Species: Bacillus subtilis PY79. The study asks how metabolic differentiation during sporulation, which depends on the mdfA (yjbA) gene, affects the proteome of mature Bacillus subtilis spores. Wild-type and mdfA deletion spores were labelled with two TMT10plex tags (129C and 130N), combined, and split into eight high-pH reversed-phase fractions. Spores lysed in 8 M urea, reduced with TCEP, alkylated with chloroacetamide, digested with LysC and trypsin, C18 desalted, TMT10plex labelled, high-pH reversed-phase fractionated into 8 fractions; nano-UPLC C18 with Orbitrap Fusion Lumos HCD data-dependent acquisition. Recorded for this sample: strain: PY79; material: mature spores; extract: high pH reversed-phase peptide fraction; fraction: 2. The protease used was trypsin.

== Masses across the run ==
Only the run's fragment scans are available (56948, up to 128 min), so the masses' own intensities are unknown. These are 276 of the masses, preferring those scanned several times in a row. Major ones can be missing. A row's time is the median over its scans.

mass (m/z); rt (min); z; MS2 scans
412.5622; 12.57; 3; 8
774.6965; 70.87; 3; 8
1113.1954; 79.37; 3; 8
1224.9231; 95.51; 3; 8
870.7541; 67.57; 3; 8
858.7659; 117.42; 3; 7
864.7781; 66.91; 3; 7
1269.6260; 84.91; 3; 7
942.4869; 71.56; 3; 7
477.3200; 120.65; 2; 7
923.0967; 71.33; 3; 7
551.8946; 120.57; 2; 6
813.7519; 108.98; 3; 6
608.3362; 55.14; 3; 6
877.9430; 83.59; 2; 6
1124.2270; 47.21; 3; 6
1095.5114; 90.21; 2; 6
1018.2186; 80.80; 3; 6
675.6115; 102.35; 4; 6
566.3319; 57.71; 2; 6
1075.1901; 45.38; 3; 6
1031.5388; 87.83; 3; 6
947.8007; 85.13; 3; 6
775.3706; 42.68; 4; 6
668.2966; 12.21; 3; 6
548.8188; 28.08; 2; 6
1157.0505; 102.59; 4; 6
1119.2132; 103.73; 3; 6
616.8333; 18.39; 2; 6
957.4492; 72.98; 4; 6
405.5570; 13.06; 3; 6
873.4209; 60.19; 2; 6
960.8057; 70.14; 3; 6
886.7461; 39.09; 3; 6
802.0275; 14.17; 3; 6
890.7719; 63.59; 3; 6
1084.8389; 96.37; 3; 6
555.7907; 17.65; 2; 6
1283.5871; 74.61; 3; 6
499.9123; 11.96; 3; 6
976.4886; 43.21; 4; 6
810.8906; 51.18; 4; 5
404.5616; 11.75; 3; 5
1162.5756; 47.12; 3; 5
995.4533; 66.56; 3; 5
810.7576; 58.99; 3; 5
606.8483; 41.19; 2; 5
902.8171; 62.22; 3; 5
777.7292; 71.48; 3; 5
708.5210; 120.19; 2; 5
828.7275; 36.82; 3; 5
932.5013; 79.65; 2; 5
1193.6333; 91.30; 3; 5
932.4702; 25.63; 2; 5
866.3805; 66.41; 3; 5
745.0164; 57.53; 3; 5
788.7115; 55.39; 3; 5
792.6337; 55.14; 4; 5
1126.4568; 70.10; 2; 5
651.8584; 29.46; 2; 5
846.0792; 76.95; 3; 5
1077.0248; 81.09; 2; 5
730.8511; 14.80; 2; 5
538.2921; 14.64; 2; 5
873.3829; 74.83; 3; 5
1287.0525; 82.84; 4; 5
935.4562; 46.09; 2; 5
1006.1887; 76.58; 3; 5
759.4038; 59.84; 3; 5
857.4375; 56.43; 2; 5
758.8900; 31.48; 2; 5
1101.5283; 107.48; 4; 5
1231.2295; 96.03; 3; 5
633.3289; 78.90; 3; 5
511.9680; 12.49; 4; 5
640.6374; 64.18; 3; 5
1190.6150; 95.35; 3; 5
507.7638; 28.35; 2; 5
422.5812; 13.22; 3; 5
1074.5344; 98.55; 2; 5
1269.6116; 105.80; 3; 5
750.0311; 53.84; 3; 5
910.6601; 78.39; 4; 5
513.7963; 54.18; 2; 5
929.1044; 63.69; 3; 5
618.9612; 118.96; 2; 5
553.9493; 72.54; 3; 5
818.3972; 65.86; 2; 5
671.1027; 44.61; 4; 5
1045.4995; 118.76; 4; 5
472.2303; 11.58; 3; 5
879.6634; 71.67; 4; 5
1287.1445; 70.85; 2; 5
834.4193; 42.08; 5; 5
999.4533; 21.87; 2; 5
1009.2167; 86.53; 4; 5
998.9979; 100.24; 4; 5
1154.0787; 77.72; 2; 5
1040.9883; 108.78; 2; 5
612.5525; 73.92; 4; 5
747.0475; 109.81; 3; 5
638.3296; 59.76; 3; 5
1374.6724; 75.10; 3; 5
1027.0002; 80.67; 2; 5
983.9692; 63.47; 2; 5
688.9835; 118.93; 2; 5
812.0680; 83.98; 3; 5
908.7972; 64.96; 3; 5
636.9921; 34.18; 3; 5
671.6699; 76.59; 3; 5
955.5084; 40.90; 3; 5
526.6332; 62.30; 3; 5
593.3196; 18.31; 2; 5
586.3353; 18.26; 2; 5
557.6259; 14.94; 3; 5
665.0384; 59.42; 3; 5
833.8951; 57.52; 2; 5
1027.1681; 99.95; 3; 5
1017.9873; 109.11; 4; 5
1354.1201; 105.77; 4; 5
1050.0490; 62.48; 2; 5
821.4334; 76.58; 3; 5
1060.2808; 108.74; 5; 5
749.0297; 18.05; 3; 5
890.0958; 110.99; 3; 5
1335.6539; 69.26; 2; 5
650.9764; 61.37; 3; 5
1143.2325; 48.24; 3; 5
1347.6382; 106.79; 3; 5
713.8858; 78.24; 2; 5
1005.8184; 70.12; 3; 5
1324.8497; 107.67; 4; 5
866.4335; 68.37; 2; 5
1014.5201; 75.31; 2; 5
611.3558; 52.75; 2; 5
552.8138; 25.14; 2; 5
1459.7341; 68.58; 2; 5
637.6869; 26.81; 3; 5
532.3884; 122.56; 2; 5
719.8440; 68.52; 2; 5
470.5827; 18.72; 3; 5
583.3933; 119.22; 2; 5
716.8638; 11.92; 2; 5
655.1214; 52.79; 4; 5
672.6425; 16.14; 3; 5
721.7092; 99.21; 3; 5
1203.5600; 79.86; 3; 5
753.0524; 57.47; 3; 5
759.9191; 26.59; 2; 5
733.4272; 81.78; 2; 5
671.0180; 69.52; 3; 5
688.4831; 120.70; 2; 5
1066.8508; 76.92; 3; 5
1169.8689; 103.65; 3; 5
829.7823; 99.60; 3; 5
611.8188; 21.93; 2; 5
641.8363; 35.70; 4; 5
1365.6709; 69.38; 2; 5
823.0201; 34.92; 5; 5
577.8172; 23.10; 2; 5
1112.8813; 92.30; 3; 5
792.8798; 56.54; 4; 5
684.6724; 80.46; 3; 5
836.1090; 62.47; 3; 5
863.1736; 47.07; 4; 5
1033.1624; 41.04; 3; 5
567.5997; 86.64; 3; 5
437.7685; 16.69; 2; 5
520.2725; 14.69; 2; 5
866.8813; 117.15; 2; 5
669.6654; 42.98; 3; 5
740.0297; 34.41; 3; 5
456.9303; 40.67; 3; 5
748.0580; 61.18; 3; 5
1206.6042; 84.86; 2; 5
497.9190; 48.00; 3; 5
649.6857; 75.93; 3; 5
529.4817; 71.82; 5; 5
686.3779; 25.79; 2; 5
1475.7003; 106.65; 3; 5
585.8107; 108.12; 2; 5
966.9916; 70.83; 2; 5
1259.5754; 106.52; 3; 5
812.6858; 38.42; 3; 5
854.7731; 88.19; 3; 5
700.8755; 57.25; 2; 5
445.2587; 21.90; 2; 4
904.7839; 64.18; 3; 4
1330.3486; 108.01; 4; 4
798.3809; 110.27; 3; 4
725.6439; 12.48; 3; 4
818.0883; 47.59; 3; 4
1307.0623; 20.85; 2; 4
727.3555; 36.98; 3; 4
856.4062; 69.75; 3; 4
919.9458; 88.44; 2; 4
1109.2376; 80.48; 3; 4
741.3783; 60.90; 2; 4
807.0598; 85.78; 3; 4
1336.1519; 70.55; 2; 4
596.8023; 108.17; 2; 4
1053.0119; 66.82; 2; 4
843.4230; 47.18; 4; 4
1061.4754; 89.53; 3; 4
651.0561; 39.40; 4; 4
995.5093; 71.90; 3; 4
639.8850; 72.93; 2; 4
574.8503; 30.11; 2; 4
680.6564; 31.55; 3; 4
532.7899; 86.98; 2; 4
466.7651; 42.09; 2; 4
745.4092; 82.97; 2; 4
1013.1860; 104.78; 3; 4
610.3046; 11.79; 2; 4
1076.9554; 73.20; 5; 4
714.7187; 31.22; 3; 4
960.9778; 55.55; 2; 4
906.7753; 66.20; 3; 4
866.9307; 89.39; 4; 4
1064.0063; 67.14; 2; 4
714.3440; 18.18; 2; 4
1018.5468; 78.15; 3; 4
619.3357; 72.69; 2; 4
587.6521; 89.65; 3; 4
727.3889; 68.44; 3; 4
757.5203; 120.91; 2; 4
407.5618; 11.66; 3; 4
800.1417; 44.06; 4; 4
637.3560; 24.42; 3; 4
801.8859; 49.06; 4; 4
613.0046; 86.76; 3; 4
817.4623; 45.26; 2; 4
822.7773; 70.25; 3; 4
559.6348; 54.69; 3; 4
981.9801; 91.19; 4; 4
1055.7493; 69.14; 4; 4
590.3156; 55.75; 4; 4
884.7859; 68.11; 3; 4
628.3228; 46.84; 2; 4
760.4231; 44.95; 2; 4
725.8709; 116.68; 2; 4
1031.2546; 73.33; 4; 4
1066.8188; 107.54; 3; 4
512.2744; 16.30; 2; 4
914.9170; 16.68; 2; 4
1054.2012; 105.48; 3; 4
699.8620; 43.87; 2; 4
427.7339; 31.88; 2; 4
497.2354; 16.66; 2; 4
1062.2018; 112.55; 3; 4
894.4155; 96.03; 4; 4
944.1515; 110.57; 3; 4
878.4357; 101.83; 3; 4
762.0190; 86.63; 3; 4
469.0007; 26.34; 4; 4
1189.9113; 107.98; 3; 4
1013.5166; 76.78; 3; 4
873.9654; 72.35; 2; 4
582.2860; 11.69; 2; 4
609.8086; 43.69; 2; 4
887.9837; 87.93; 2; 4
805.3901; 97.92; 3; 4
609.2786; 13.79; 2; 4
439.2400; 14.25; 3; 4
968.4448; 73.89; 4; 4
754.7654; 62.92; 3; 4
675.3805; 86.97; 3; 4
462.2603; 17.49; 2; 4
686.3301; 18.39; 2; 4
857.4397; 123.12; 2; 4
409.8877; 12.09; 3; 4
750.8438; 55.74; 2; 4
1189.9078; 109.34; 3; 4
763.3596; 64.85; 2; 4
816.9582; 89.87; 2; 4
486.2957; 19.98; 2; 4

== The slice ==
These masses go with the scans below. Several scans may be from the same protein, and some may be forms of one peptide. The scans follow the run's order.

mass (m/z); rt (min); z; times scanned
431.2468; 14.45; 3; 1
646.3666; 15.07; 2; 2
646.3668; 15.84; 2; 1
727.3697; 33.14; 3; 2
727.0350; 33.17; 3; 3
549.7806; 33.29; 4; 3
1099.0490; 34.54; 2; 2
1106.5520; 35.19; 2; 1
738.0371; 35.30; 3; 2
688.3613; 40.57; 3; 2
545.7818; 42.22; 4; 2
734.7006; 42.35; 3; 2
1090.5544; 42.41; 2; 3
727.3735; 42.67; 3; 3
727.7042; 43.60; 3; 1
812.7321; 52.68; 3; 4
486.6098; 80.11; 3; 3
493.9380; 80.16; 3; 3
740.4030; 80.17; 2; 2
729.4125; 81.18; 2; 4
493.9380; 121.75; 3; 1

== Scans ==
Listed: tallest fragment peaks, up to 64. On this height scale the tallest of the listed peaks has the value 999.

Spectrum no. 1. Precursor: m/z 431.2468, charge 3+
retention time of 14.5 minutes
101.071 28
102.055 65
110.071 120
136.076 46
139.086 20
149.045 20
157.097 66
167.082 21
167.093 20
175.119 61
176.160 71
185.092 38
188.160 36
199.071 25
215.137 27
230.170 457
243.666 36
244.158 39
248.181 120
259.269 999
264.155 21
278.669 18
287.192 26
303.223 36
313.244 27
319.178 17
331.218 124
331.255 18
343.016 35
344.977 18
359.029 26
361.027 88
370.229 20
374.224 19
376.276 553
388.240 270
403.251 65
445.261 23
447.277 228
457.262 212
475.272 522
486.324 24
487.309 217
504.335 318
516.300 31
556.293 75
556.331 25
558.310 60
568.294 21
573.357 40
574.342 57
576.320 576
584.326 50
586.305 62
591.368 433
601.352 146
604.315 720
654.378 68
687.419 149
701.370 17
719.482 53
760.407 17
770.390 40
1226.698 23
Peak annotations: y1 (376.28), y2 (504.34), y3 (591.37), b1 (331.22), b2 (388.24), b3 (475.27), b4 (604.32), b5 (701.37), y2-18 (486.32), y2-17 (487.31), y2-17(2+) (244.16), y3-18 (573.36), y3-17 (574.34), b2-18 (370.23), b3-18 (457.26), b4-18 (586.31), b6-18 (770.39), a1 (303.22), a3 (447.28), a4 (576.32), internal-PS-28 (157.10), internal-PS-18 (167.08), internal-PS (185.09), immonium Q (101.07), immonium E (102.06), whole tag (230.17)
Top hit: [+229.1629]-TGSEPSQK[+229.1629]
Match confidence: firm
From: Spore coat protein F-like protein YhcQ (yhcQ, P54601)

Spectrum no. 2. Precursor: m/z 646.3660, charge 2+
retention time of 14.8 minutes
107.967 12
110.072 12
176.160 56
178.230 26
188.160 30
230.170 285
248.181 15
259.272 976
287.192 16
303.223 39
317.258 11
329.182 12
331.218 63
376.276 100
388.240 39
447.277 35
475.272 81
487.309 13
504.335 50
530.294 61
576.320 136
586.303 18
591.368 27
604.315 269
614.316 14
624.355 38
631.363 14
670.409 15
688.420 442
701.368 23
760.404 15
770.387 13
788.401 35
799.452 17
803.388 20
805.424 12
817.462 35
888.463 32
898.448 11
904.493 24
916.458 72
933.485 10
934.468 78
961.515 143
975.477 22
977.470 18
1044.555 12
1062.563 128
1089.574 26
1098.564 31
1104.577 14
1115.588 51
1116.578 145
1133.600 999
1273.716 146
The same neutral mass as scan 1, at another charge and at about the same time. The peaks in common include scan 1's b1, b2, b3, b4, b5, y1, y2 and y3.
Peak annotations: y1 (376.28), y2 (504.34), y3 (591.37), y4 (688.42), y5 (817.46), y6 (904.49), y7 (961.52), b1 (331.22), b2 (388.24), b3 (475.27), b4 (604.32), b5 (701.37), b6 (788.40), b7 (916.46), y2-17 (487.31), y4-18 (670.41), y5-18 (799.45), b4-18 (586.30), b6-18 (770.39), b7-18 (898.45), a1 (303.22), a3 (447.28), a4 (576.32), a6 (760.40), a7 (888.46), whole tag (230.17)
Top hit: [+229.1629]-TGSEPSQK[+229.1629]
Match confidence: firm
From: Spore coat protein F-like protein YhcQ (yhcQ, P54601)

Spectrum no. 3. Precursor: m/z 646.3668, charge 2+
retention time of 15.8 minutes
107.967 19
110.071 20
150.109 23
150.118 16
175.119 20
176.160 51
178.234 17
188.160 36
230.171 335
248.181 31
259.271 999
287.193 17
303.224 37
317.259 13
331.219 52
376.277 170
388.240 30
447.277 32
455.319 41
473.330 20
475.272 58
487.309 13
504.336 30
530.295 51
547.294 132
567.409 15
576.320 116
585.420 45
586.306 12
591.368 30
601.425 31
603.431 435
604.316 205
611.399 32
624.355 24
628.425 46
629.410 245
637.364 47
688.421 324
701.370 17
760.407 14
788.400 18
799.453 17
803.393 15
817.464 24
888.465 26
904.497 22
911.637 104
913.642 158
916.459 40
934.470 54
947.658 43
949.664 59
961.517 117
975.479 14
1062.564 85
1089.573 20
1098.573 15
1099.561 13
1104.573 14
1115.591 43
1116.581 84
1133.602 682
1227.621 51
The same neutral mass as scan 1, in a different charge state. The peaks in common include that scan's b1, b2, b3, b4, b5, y1, y2 and y3.
Peak annotations: y1 (376.28), y2 (504.34), y3 (591.37), y4 (688.42), y5 (817.46), y6 (904.50), y7 (961.52), b1 (331.22), b2 (388.24), b3 (475.27), b4 (604.32), b5 (701.37), b6 (788.40), b7 (916.46), y2-17 (487.31), y5-18 (799.45), b4-18 (586.31), a1 (303.22), a3 (447.28), a4 (576.32), a6 (760.41), a7 (888.47), parent-18(2+) (637.36), whole tag (230.17)
Top hit: [+229.1629]-TGSEPSQK[+229.1629]
Match confidence: firm
From: Spore coat protein F-like protein YhcQ (yhcQ, P54601)

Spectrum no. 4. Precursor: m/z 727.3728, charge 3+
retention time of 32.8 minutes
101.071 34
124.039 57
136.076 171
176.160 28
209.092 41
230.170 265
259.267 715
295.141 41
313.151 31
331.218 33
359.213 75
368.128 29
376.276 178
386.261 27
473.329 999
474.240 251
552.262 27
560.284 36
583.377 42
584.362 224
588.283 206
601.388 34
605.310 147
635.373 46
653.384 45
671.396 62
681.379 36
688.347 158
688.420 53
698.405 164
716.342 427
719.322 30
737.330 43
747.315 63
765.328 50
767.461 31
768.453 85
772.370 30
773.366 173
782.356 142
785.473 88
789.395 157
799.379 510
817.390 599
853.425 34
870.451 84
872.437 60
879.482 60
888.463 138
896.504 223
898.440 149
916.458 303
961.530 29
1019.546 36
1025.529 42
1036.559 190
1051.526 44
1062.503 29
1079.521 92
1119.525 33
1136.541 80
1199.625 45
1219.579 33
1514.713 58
Peak annotations: y1 (376.28), y2 (473.33), y3 (601.39), y4 (688.42), y5 (785.47), b1 (359.21), b2 (474.24), b3 (588.28), b4 (716.34), b5 (817.39), b6 (916.46), b7 (1079.52), b8 (1136.54), y3-18 (583.38), y3-17 (584.36), y4-17 (671.40), y5-18 (767.46), y5-17 (768.45), y6-17 (896.50), b5-18 (799.38), b6-18 (898.44), b7-17 (1062.50), b8-17 (1119.53), a1 (331.22), a3 (560.28), a4 (688.35), a5 (789.40), a6 (888.46), a7 (1051.53), internal-QPS-18 (295.14), internal-QPS (313.15), immonium Q (101.07), immonium Y (136.08), whole tag (230.17)
Top hit: [+229.1629]-EDNQTVYGMQPSQPK[+229.1629]
Match confidence: firm
From: Spore coat protein F-like protein YhcQ (yhcQ, P54601)

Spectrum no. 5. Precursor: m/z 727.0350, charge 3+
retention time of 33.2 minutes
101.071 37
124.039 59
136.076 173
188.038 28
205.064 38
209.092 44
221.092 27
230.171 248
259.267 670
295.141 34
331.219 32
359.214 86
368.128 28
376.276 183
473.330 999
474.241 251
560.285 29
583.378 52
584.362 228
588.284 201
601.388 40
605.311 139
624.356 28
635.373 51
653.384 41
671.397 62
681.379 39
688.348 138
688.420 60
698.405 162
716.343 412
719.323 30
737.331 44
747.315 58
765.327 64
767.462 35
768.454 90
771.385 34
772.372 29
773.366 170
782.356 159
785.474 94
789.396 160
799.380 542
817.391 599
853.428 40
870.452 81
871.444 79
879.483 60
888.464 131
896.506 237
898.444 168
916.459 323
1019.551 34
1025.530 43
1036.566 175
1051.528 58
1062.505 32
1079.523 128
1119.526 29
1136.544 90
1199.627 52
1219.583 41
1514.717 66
Peak annotations: no assignments
Top hit: unknown

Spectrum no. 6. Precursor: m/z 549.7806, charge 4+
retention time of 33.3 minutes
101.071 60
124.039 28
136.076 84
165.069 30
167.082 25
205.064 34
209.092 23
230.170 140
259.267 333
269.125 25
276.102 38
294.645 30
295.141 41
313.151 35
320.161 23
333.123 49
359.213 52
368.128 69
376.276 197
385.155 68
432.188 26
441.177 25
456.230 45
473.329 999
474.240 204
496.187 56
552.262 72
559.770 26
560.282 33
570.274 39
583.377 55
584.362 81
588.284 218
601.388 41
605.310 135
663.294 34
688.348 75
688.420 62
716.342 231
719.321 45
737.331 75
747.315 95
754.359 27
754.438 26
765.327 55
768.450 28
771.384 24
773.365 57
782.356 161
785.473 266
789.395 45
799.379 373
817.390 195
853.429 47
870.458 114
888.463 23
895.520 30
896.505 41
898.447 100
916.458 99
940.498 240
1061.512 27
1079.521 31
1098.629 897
Compared with scan 4, this peptide measures about 16.00 Da heavier. The peaks in common include scan 4's b5, b6, b7, y1, y2, y3, y4 and y5.
Peak annotations: y1 (376.28), y2 (473.33), y3 (601.39), y4 (688.42), y5 (785.47), b1 (359.21), b2 (474.24), b3 (588.28), b4 (716.34), b5 (817.39), b6 (916.46), b7 (1079.52), y3-18 (583.38), y3-17 (584.36), y5-17 (768.45), y6-18 (895.52), y6-17 (896.51), y13-17(2+) (853.43), b2-18 (456.23), b3-18 (570.27), b5-18 (799.38), b6-18 (898.45), b7-18 (1061.51), a4 (688.35), a5 (789.40), a6 (888.46), internal-GM[+15.9949] (205.06), internal-M[+15.9949]Q (276.10), internal-QPS-18 (295.14), internal-QPS (313.15), internal-VYG (320.16), internal-GM[+15.9949]Q (333.12), internal-YGM[+15.9949] (368.13), internal-YGM[+15.9949]Q (496.19), immonium Q (101.07), immonium Y (136.08), whole tag (230.17)
Top hit: [+229.1629]-EDNQTVYGM[+15.9949]QPSQPK[+229.1629]
Match confidence: firm
From: Spore coat protein F-like protein YhcQ (yhcQ, P54601)

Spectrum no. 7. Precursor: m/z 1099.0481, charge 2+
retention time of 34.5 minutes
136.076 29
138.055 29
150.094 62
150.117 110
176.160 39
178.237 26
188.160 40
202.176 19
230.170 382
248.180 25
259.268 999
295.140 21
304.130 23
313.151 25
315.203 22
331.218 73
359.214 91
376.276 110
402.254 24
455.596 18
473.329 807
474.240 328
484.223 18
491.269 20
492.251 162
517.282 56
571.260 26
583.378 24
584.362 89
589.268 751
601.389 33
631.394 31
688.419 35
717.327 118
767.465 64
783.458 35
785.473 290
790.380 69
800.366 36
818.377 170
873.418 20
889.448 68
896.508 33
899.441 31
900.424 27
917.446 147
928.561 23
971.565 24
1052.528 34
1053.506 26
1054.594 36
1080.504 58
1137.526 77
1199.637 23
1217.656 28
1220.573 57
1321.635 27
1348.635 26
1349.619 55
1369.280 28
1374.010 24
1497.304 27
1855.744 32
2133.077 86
Against scan 6, this peptide measures about 0.99 Da heavier. The peaks in common include scan 6's b1, b2, y1, y2, y3, y4 and y5. Moved by the same mass: scan 6's b3 to 589.27, b4 to 717.33, b5 to 818.38, b6 to 917.45, b7 to 1080.50.
Peak annotations: y1 (376.28), y2 (473.33), y3 (601.39), y4 (688.42), y5 (785.47), b1 (359.21), b2 (474.24), b3 (589.27), b4 (717.33), b5 (818.38), b6 (917.45), b7 (1080.50), b8 (1137.53), y3-18 (583.38), y3-17 (584.36), y5-18 (767.47), y6-17 (896.51), b3-18 (571.26), b5-18 (800.37), b6-18 (899.44), b6-17 (900.42), a1 (331.22), a5 (790.38), a6 (889.45), internal-QPS-18 (295.14), internal-QPS (313.15), immonium Y (136.08), whole tag (230.17)
Top hit: [+229.1629]-EDN[+0.9840]QTVYGM[+15.9949]QPSQPK[+229.1629]
Match confidence: firm
From: Spore coat protein F-like protein YhcQ (yhcQ, P54601)

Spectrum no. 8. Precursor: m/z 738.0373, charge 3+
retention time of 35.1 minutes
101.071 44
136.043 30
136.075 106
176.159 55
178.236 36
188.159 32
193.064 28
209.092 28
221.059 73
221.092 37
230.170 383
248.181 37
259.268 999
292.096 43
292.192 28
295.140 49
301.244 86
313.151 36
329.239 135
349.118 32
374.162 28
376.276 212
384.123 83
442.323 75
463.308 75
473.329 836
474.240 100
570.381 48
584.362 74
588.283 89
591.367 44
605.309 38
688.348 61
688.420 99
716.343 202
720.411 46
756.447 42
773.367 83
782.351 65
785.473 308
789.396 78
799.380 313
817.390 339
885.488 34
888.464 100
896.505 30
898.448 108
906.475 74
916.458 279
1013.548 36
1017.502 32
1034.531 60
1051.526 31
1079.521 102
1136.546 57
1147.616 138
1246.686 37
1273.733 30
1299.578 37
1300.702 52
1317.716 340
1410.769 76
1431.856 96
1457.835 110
Relative to scan 4, the neutral mass is about 31.99 Da heavier. Recurring here: that scan's b5, b6, b7, b8, y1, y2, y4 and y5.
Peak annotations: y1 (376.28), y2 (473.33), y4 (688.42), y5 (785.47), b2 (474.24), b3 (588.28), b4 (716.34), b5 (817.39), b6 (916.46), b7 (1079.52), b8 (1136.55), b9 (1299.58), y3-17 (584.36), y6-17 (896.51), b5-18 (799.38), b6-18 (898.45), a4 (688.35), a5 (789.40), a6 (888.46), a7 (1051.53), internal-GM[+31.9898]-28 (193.06), internal-GM[+31.9898] (221.06), internal-YG (221.09), internal-M[+31.9898]Q (292.10), internal-QPS-18 (295.14), internal-QPS (313.15), internal-GM[+31.9898]Q (349.12), internal-YGM[+31.9898] (384.12), immonium Q (101.07), immonium Y (136.08), whole tag (230.17)
Top hit: [+229.1629]-EDNQTVYGM[+31.9898]QPSQPK[+229.1629]
Match confidence: good
From: Spore coat protein F-like protein YhcQ (yhcQ, P54601)

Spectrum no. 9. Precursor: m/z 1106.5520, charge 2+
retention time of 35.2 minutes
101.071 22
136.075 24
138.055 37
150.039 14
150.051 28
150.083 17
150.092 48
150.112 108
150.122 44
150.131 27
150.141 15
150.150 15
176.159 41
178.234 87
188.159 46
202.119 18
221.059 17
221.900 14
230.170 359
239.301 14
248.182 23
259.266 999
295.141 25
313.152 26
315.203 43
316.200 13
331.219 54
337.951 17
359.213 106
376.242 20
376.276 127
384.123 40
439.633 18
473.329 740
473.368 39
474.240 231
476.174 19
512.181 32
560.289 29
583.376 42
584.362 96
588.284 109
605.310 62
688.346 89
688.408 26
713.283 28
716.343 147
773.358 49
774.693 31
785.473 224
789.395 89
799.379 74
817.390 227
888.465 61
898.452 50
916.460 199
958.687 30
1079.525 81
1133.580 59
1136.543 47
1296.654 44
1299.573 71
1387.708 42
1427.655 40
The same neutral mass as scan 8, in a different charge state and at about the same time. The peaks in common include scan 8's b5, b6, b7, b8, b9, y1, y2 and y5.
Peak annotations: y1 (376.28), y2 (473.33), y5 (785.47), y8 (1133.58), y9 (1296.65), b1 (359.21), b2 (474.24), b3 (588.28), b4 (716.34), b5 (817.39), b6 (916.46), b7 (1079.53), b8 (1136.54), b9 (1299.57), y3-18 (583.38), y3-17 (584.36), b5-18 (799.38), b6-18 (898.45), a1 (331.22), a3 (560.29), a4 (688.35), a5 (789.40), a6 (888.47), internal-GM[+31.9898] (221.06), internal-QPS-18 (295.14), internal-QPS (313.15), internal-YGM[+31.9898] (384.12), internal-YGM[+31.9898]Q (512.18), immonium Q (101.07), immonium Y (136.08), whole tag (230.17)
Top hit: [+229.1629]-EDNQTVYGM[+31.9898]QPSQPK[+229.1629]
Match confidence: good
From: Spore coat protein F-like protein YhcQ (yhcQ, P54601)

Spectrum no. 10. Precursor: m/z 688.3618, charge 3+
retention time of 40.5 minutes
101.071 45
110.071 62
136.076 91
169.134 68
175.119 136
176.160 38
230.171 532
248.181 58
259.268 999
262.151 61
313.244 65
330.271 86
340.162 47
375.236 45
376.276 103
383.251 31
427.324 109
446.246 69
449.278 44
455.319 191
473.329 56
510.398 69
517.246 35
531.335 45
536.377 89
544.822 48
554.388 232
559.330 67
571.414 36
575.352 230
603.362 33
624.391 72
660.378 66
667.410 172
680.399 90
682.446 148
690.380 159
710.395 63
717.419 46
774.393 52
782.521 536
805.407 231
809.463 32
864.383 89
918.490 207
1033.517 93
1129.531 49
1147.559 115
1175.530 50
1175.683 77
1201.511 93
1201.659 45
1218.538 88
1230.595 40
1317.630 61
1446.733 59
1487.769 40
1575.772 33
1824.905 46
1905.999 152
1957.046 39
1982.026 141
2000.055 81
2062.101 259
Peak annotations: y1 (175.12), y2 (262.15), y3 (375.24), y5 (575.35), y6 (690.38), y7 (805.41), y8 (918.49), y9 (1033.52), y10 (1147.56), b2 (455.32), b3 (554.39), b4 (682.45), y11-64 (1230.60), y12-64 (1317.63), b3-18 (536.38), a1 (330.27), a2 (427.32), immonium Q (101.07), whole tag (230.17)
Top hit: K[+229.1629]PVQSM[+15.9949]NDIDDSIISR
Match confidence: firm
From: Spore coat protein F-like protein YhcQ (yhcQ, P54601)

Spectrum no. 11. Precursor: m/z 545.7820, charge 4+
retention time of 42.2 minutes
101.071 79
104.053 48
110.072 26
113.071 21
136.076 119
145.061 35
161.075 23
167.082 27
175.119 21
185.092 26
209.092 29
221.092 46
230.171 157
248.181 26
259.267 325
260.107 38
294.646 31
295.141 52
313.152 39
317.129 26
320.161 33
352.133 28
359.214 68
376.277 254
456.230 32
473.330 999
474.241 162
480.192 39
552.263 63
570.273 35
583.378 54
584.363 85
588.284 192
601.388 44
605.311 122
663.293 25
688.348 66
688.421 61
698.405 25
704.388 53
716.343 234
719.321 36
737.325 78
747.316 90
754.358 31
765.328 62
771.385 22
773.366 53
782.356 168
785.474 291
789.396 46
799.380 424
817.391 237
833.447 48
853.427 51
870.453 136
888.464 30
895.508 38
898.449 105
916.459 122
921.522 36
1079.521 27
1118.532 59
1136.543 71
Same neutral mass as scan 4, at another charge, but 9 min later. Recurring here: that scan's b6, b7, b8, y1, y2, y3, y4 and y5.
Peak annotations: y1 (376.28), y2 (473.33), y3 (601.39), y4 (688.42), y5 (785.47), b1 (359.21), b2 (474.24), b3 (588.28), b4 (716.34), b5 (817.39), b6 (916.46), b7 (1079.52), b8 (1136.54), y3-18 (583.38), y3-17 (584.36), b2-18 (456.23), b3-18 (570.27), b5-18 (799.38), b6-18 (898.45), b8-18 (1118.53), a4 (688.35), a5 (789.40), a6 (888.46), internal-PS-18 (167.08), internal-PS (185.09), internal-YG (221.09), internal-MQ (260.11), internal-QPS-18 (295.14), internal-QPS (313.15), internal-GMQ (317.13), internal-VYG (320.16), internal-YGM (352.13), internal-YGMQ (480.19), immonium Q (101.07), immonium M (104.05), immonium Y (136.08), whole tag (230.17)
Top hit: [+229.1629]-EDNQTVYGMQPSQPK[+229.1629]
Match confidence: firm
From: Spore coat protein F-like protein YhcQ (yhcQ, P54601)

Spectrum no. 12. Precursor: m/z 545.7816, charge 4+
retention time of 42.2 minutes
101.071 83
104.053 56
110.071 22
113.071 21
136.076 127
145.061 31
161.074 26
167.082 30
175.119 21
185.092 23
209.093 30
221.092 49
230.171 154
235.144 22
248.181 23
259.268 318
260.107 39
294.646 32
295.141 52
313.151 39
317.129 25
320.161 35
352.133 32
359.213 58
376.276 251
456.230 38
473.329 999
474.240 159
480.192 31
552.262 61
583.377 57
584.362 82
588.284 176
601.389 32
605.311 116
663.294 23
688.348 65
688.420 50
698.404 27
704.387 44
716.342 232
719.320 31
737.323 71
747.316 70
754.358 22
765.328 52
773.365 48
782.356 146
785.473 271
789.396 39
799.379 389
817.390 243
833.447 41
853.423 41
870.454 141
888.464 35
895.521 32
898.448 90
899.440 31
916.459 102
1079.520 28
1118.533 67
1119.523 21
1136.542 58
The same neutral mass as scan 4, in a different charge state, but 9 min later. Recurring here: scan 4's b6, b7, b8, y1, y2, y3, y4 and y5.
Peak annotations: y1 (376.28), y2 (473.33), y3 (601.39), y4 (688.42), y5 (785.47), b1 (359.21), b2 (474.24), b3 (588.28), b4 (716.34), b5 (817.39), b6 (916.46), b7 (1079.52), b8 (1136.54), y3-18 (583.38), y3-17 (584.36), y6-18 (895.52), b2-18 (456.23), b5-18 (799.38), b6-18 (898.45), b6-17 (899.44), b8-18 (1118.53), b8-17 (1119.52), a4 (688.35), a5 (789.40), a6 (888.46), internal-PS-18 (167.08), internal-PS (185.09), internal-YG (221.09), internal-MQ (260.11), internal-QPS-18 (295.14), internal-QPS (313.15), internal-GMQ (317.13), internal-VYG (320.16), internal-YGM (352.13), internal-YGMQ (480.19), immonium Q (101.07), immonium M (104.05), immonium Y (136.08), whole tag (230.17)
Top hit: [+229.1629]-EDNQTVYGMQPSQPK[+229.1629]
Match confidence: firm
From: Spore coat protein F-like protein YhcQ (yhcQ, P54601)

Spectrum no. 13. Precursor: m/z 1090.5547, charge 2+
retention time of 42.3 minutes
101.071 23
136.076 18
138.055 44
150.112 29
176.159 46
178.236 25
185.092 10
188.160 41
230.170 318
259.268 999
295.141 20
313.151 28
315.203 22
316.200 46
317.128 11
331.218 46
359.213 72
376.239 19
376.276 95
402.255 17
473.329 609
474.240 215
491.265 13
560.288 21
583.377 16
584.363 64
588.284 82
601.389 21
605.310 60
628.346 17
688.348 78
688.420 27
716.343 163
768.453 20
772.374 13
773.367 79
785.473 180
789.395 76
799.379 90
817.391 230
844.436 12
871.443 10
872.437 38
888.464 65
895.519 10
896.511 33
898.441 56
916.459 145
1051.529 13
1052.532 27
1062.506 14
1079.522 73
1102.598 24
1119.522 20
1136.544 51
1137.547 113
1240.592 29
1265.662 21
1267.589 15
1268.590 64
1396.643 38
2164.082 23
Same neutral mass as scan 4, in a different charge state, but 9 min later. Recurring here: that scan's b6, b7, b8, y1, y2, y3, y4 and y5.
Peak annotations: y1 (376.28), y2 (473.33), y3 (601.39), y4 (688.42), y5 (785.47), b1 (359.21), b2 (474.24), b3 (588.28), b4 (716.34), b5 (817.39), b6 (916.46), b7 (1079.52), b8 (1136.54), b9 (1267.59), y3-18 (583.38), y3-17 (584.36), y5-17 (768.45), y6-18 (895.52), y6-17 (896.51), b5-18 (799.38), b6-18 (898.44), b8-17 (1119.52), a1 (331.22), a3 (560.29), a4 (688.35), a5 (789.40), a6 (888.46), a7 (1051.53), internal-PS (185.09), internal-QPS-18 (295.14), internal-QPS (313.15), internal-GMQ (317.13), immonium Q (101.07), immonium Y (136.08), whole tag (230.17)
Top hit: [+229.1629]-EDNQTVYGMQPSQPK[+229.1629]
Match confidence: firm
From: Spore coat protein F-like protein YhcQ (yhcQ, P54601)

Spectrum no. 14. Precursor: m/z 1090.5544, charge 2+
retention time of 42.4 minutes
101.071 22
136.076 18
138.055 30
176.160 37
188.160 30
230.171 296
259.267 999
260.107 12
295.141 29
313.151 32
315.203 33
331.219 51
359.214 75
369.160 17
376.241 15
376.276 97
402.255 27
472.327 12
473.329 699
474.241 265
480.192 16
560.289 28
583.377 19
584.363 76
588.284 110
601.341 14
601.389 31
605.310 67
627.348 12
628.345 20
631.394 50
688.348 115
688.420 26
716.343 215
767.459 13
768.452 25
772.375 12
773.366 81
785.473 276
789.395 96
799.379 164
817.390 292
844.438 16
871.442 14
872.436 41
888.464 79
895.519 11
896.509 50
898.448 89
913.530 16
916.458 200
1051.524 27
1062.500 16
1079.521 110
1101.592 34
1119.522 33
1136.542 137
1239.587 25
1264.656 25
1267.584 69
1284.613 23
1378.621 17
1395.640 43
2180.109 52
The same precursor as scan 13 and at about the same time. Recurring here: scan 13's b7, b8, b9, y1, y2, y3, y4 and y5.
Peak annotations: y1 (376.28), y2 (473.33), y3 (601.39), y4 (688.42), y5 (785.47), y6 (913.53), y8 (1101.59), y9 (1264.66), b1 (359.21), b2 (474.24), b3 (588.28), b4 (716.34), b5 (817.39), b6 (916.46), b7 (1079.52), b8 (1136.54), b9 (1267.58), b10 (1395.64), y3-18 (583.38), y3-17 (584.36), y5-18 (767.46), y5-17 (768.45), y6-18 (895.52), y6-17 (896.51), b5-18 (799.38), b6-18 (898.45), b7-17 (1062.50), b8-17 (1119.52), b10-17 (1378.62), a1 (331.22), a3 (560.29), a4 (688.35), a5 (789.40), a6 (888.46), a7 (1051.52), a9 (1239.59), parent (2180.11), internal-MQ (260.11), internal-QPS-18 (295.14), internal-QPS (313.15), internal-YGMQ (480.19), immonium Q (101.07), immonium Y (136.08), whole tag (230.17)
Top hit: [+229.1629]-EDNQTVYGMQPSQPK[+229.1629]
Match confidence: firm
From: Spore coat protein F-like protein YhcQ (yhcQ, P54601)

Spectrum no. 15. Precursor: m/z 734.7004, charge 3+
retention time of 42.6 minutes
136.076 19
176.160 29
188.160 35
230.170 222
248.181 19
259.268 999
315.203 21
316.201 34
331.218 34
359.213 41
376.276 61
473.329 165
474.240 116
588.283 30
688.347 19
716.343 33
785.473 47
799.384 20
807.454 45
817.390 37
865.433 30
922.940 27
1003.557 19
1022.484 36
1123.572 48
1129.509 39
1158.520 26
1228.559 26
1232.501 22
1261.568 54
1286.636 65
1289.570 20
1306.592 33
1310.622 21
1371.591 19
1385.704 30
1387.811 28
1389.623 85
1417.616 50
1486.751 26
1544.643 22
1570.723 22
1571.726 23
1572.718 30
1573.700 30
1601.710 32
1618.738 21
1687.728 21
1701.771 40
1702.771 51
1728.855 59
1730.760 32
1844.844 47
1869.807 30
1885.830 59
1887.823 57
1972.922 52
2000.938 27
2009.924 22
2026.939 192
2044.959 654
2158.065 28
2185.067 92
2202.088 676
Peak annotations: no assignments
Top hit: unknown

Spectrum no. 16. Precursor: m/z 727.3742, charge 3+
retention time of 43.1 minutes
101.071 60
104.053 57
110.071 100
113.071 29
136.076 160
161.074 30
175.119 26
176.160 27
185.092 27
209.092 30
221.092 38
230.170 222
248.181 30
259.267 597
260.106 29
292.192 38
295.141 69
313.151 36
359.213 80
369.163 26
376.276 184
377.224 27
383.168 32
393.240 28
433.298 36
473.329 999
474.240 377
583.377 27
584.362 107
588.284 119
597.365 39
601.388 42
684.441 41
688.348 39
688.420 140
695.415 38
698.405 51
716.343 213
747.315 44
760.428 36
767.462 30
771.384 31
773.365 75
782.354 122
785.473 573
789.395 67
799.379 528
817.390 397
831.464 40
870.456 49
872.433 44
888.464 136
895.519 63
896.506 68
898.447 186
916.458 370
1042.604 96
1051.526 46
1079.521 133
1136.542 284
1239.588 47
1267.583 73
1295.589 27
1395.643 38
The same neutral mass as scan 11, in a different charge state. Shared peaks include scan 11's b6, b7, b8, y1, y2, y3, y4 and y5.
Peak annotations: y1 (376.28), y2 (473.33), y3 (601.39), y4 (688.42), y5 (785.47), y5(2+) (393.24), b1 (359.21), b2 (474.24), b3 (588.28), b4 (716.34), b5 (817.39), b6 (916.46), b7 (1079.52), b8 (1136.54), b9 (1267.58), b10 (1395.64), y3-18 (583.38), y3-17 (584.36), y5-18 (767.46), y6-18 (895.52), y6-17 (896.51), b5-18 (799.38), b6-18 (898.45), a4 (688.35), a5 (789.40), a6 (888.46), a7 (1051.53), a9 (1239.59), internal-PS (185.09), internal-YG (221.09), internal-MQ (260.11), internal-QPS-18 (295.14), internal-QPS (313.15), immonium Q (101.07), immonium M (104.05), immonium Y (136.08), whole tag (230.17)
Top hit: [+229.1629]-EDNQTVYGMQPSQPK[+229.1629]
Match confidence: firm
From: Spore coat protein F-like protein YhcQ (yhcQ, P54601)

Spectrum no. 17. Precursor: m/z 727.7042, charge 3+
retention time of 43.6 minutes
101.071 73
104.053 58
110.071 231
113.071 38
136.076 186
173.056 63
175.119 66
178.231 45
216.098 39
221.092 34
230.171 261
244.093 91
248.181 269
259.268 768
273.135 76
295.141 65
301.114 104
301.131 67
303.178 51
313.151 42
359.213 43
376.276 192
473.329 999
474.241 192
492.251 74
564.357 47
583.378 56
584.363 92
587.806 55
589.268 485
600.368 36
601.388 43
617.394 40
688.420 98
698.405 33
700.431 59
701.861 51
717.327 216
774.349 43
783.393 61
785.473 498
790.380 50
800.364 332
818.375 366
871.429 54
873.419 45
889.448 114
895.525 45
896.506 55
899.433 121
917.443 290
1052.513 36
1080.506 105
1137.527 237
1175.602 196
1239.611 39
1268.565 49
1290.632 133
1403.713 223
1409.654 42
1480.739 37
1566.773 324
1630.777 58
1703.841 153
Compared with scan 16, the neutral mass is about 0.99 Da heavier. The peaks in common include scan 16's b1, b2, y1, y2, y3, y4 and y5. Shifted by that mass: scan 16's b3 to 589.27, b4 to 717.33, b5 to 818.38, b6 to 917.44, b7 to 1080.51.
Peak annotations: y1 (376.28), y2 (473.33), y3 (601.39), y4 (688.42), y5 (785.47), b1 (359.21), b2 (474.24), b3 (589.27), b4 (717.33), b5 (818.38), b6 (917.44), b7 (1080.51), b8 (1137.53), b9 (1268.57), y3-18 (583.38), y3-17 (584.36), y6-18 (895.53), y6-17 (896.51), b5-18 (800.36), b6-18 (899.43), a5 (790.38), a6 (889.45), a7 (1052.51), internal-SQ (216.10), internal-YG (221.09), internal-N[+0.9840]Q (244.09), internal-QPS-18 (295.14), internal-QPS (313.15), immonium Q (101.07), immonium M (104.05), immonium Y (136.08), whole tag (230.17)
Top hit: [+229.1629]-EDN[+0.9840]QTVYGMQPSQPK[+229.1629]
Match confidence: firm
From: Spore coat protein F-like protein YhcQ (yhcQ, P54601)

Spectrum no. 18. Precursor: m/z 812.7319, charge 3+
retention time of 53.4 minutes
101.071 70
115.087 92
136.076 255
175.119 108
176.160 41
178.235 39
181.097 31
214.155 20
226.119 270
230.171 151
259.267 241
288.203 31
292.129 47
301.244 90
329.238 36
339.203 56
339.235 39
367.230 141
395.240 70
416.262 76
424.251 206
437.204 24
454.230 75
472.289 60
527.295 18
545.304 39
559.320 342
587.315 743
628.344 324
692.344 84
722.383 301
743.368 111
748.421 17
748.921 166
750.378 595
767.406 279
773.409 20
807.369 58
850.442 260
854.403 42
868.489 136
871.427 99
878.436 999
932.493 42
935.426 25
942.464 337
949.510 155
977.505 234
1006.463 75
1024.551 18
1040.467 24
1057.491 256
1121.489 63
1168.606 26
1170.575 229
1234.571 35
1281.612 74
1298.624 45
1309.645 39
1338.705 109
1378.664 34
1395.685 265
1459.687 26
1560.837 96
Peak annotations: y1 (175.12), y2 (288.20), y3 (416.26), y4 (545.30), y5 (692.34), y6 (807.37), y7 (935.43), y8 (1006.46), y9 (1121.49), y10 (1234.57), y12 (1459.69), b1 (367.23), b2 (424.25), b3 (587.32), b4 (750.38), b5 (878.44), b6 (977.51), y4-18 (527.30), y5-64 (628.34), y6-64 (743.37), y7-64 (871.43), y8-64 (942.46), y9-64 (1057.49), y10-64 (1170.58), y12-64 (1395.69), a1 (339.24), a3 (559.32), a4 (722.38), a5 (850.44), a6 (949.51), internal-PQ (226.12), internal-YQ (292.13), internal-PQL (339.20), internal-PQLD (454.23), immonium Q (101.07), immonium Y (136.08), whole tag (230.17)
Top hit: [+229.1629]-HGYYQVPQLDAQDM[+15.9949]EQLR
Match confidence: firm
From: Spore coat protein F-like protein YhcQ (yhcQ, P54601)

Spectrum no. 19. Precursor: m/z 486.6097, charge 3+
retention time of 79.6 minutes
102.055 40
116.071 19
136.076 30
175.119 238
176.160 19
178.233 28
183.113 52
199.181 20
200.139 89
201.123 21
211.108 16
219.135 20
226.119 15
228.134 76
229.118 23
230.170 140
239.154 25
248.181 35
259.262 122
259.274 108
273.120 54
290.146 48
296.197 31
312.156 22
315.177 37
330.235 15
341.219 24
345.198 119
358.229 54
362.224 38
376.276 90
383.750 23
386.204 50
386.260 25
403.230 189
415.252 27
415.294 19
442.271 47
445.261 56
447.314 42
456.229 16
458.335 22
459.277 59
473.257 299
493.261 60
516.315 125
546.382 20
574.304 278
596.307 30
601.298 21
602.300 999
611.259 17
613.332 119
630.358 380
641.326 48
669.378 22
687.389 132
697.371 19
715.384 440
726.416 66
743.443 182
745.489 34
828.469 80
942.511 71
Peak annotations: y1 (175.12), y2 (290.15), y3 (403.23), y4 (516.32), y5 (630.36), y6 (743.44), b1 (345.20), b2 (473.26), b3 (602.30), b4 (715.38), b5 (828.47), b6 (942.51), y2-17 (273.12), y3-17 (386.20), y5-17 (613.33), y6-17 (726.42), b2-17 (456.23), b4-18 (697.37), a2 (445.26), a3 (574.30), a4 (687.39), internal-LN-28 (200.14), internal-LD-28 (201.12), internal-LN (228.13), internal-LD (229.12), internal-LLN (341.22), immonium E (102.06), whole tag (230.17)
Top hit: [+229.1629]-DQELLNILDR
Match confidence: firm
From: Spore coat protein F-like protein YhcQ (yhcQ, P54601)

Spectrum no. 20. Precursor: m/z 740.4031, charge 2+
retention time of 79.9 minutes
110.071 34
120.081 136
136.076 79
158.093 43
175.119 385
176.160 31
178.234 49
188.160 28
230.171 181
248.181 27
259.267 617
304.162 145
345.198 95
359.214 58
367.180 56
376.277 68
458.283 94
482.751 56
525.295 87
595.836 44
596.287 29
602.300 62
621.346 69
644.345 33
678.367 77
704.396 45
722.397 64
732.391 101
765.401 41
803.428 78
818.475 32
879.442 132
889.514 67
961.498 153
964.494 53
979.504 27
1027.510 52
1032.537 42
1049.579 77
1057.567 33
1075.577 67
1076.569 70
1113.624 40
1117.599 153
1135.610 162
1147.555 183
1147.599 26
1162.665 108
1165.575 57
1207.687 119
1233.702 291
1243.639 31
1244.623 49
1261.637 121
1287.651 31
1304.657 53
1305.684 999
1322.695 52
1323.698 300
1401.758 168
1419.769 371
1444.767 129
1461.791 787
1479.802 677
Peak annotations: no assignments
Top hit: not identified

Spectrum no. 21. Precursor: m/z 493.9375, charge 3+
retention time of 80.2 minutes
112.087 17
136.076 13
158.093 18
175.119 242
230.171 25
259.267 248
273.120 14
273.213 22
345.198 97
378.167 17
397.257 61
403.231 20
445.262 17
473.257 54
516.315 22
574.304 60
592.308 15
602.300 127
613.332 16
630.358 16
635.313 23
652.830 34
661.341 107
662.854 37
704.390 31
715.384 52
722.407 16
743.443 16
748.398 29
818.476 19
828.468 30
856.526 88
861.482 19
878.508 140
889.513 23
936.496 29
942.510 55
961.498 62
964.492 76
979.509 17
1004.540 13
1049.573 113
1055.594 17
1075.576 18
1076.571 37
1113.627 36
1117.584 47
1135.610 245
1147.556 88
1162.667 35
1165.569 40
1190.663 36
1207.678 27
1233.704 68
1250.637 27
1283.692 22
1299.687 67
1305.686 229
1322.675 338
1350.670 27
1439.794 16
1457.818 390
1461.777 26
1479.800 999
Peak annotations: no assignments
Top hit: unknown

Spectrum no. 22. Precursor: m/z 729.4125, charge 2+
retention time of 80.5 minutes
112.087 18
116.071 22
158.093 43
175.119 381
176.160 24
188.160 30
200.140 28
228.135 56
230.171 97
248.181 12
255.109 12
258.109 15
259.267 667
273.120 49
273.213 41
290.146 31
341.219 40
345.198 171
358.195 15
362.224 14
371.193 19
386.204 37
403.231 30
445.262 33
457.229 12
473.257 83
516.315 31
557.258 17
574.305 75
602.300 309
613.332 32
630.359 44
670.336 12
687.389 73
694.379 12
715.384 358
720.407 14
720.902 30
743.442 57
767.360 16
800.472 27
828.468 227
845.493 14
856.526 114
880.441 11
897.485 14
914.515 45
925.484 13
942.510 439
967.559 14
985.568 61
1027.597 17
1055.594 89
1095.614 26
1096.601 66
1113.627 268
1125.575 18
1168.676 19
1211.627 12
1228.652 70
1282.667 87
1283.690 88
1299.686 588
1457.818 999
Same neutral mass as scan 19, at another charge. Recurring here: that scan's b5, b6, y1, y2, y3, y4, y5 and y6.
Peak annotations: y1 (175.12), y2 (290.15), y3 (403.23), y4 (516.32), y5 (630.36), y6 (743.44), y7 (856.53), y8 (985.57), y9 (1113.63), b1 (345.20), b2 (473.26), b3 (602.30), b4 (715.38), b5 (828.47), b6 (942.51), b7 (1055.59), b8 (1168.68), y1-17 (158.09), y2-17 (273.12), y3-17 (386.20), y5-17 (613.33), y8-18 (967.56), y9-18 (1095.61), y9-17 (1096.60), b6-17 (925.48), a2 (445.26), a3 (574.31), a4 (687.39), a5 (800.47), a6 (914.52), a7 (1027.60), parent-18(2+) (720.41), parent-17(2+) (720.90), parent (1457.82), internal-LN-28 (200.14), internal-LN (228.14), internal-QE (258.11), internal-LLN (341.22), internal-QEL (371.19), immonium R-17 (112.09), whole tag (230.17)
Top hit: [+229.1629]-DQELLNILDR
Match confidence: firm
From: Spore coat protein F-like protein YhcQ (yhcQ, P54601)

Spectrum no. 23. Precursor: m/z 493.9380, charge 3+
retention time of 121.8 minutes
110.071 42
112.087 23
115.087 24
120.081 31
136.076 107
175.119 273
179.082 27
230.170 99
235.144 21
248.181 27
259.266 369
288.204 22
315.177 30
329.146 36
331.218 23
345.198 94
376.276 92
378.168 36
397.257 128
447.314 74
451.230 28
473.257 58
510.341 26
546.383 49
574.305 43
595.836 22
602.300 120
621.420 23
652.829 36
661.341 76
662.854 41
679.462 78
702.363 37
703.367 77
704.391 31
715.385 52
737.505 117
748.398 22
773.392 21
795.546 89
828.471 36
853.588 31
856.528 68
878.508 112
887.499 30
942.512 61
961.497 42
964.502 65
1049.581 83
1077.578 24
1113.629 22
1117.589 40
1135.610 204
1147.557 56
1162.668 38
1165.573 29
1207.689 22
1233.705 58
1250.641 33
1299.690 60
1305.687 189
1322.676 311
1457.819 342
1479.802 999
Peak annotations: no assignments
Top hit: no reliable match

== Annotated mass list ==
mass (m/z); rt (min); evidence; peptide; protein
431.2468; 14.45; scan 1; [+229.1629]-TGSEPSQK[+229.1629]; yhcQ
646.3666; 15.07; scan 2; [+229.1629]-TGSEPSQK[+229.1629]; yhcQ
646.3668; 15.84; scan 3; [+229.1629]-TGSEPSQK[+229.1629]; yhcQ
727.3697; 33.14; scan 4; [+229.1629]-EDNQTVYGMQPSQPK[+229.1629]; yhcQ
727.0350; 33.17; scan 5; not assigned; -
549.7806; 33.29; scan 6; [+229.1629]-EDNQTVYGM[+15.9949]QPSQPK[+229.1629]; yhcQ
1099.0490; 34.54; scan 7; [+229.1629]-EDN[+0.9840]QTVYGM[+15.9949]QPSQPK[+229.1629]; yhcQ
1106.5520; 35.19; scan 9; [+229.1629]-EDNQTVYGM[+31.9898]QPSQPK[+229.1629]; yhcQ
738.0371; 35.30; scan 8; [+229.1629]-EDNQTVYGM[+31.9898]QPSQPK[+229.1629]; yhcQ
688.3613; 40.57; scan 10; K[+229.1629]PVQSM[+15.9949]NDIDDSIISR; yhcQ
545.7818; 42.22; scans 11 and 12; [+229.1629]-EDNQTVYGMQPSQPK[+229.1629]; yhcQ
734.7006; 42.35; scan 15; not assigned; -
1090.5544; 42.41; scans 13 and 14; [+229.1629]-EDNQTVYGMQPSQPK[+229.1629]; yhcQ
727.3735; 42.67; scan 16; [+229.1629]-EDNQTVYGMQPSQPK[+229.1629]; yhcQ
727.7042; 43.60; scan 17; [+229.1629]-EDN[+0.9840]QTVYGMQPSQPK[+229.1629]; yhcQ
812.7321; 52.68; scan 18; [+229.1629]-HGYYQVPQLDAQDM[+15.9949]EQLR; yhcQ
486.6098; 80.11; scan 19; [+229.1629]-DQELLNILDR; yhcQ
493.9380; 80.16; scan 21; not assigned; -
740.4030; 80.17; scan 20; not assigned; -
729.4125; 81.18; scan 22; [+229.1629]-DQELLNILDR; yhcQ
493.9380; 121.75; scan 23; not assigned; -

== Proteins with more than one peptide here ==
- Scans 1, 2, 3, 4, 6, 7, 8, 9, 10, 11, 12, 13, 14, 16, 17, 18, 19 and 22: 5 peptides of Spore coat protein F-like protein YhcQ (yhcQ, P54601). These scans cover residues 55-64, 82-89, 97-127 and 177-194 of its 217 residues.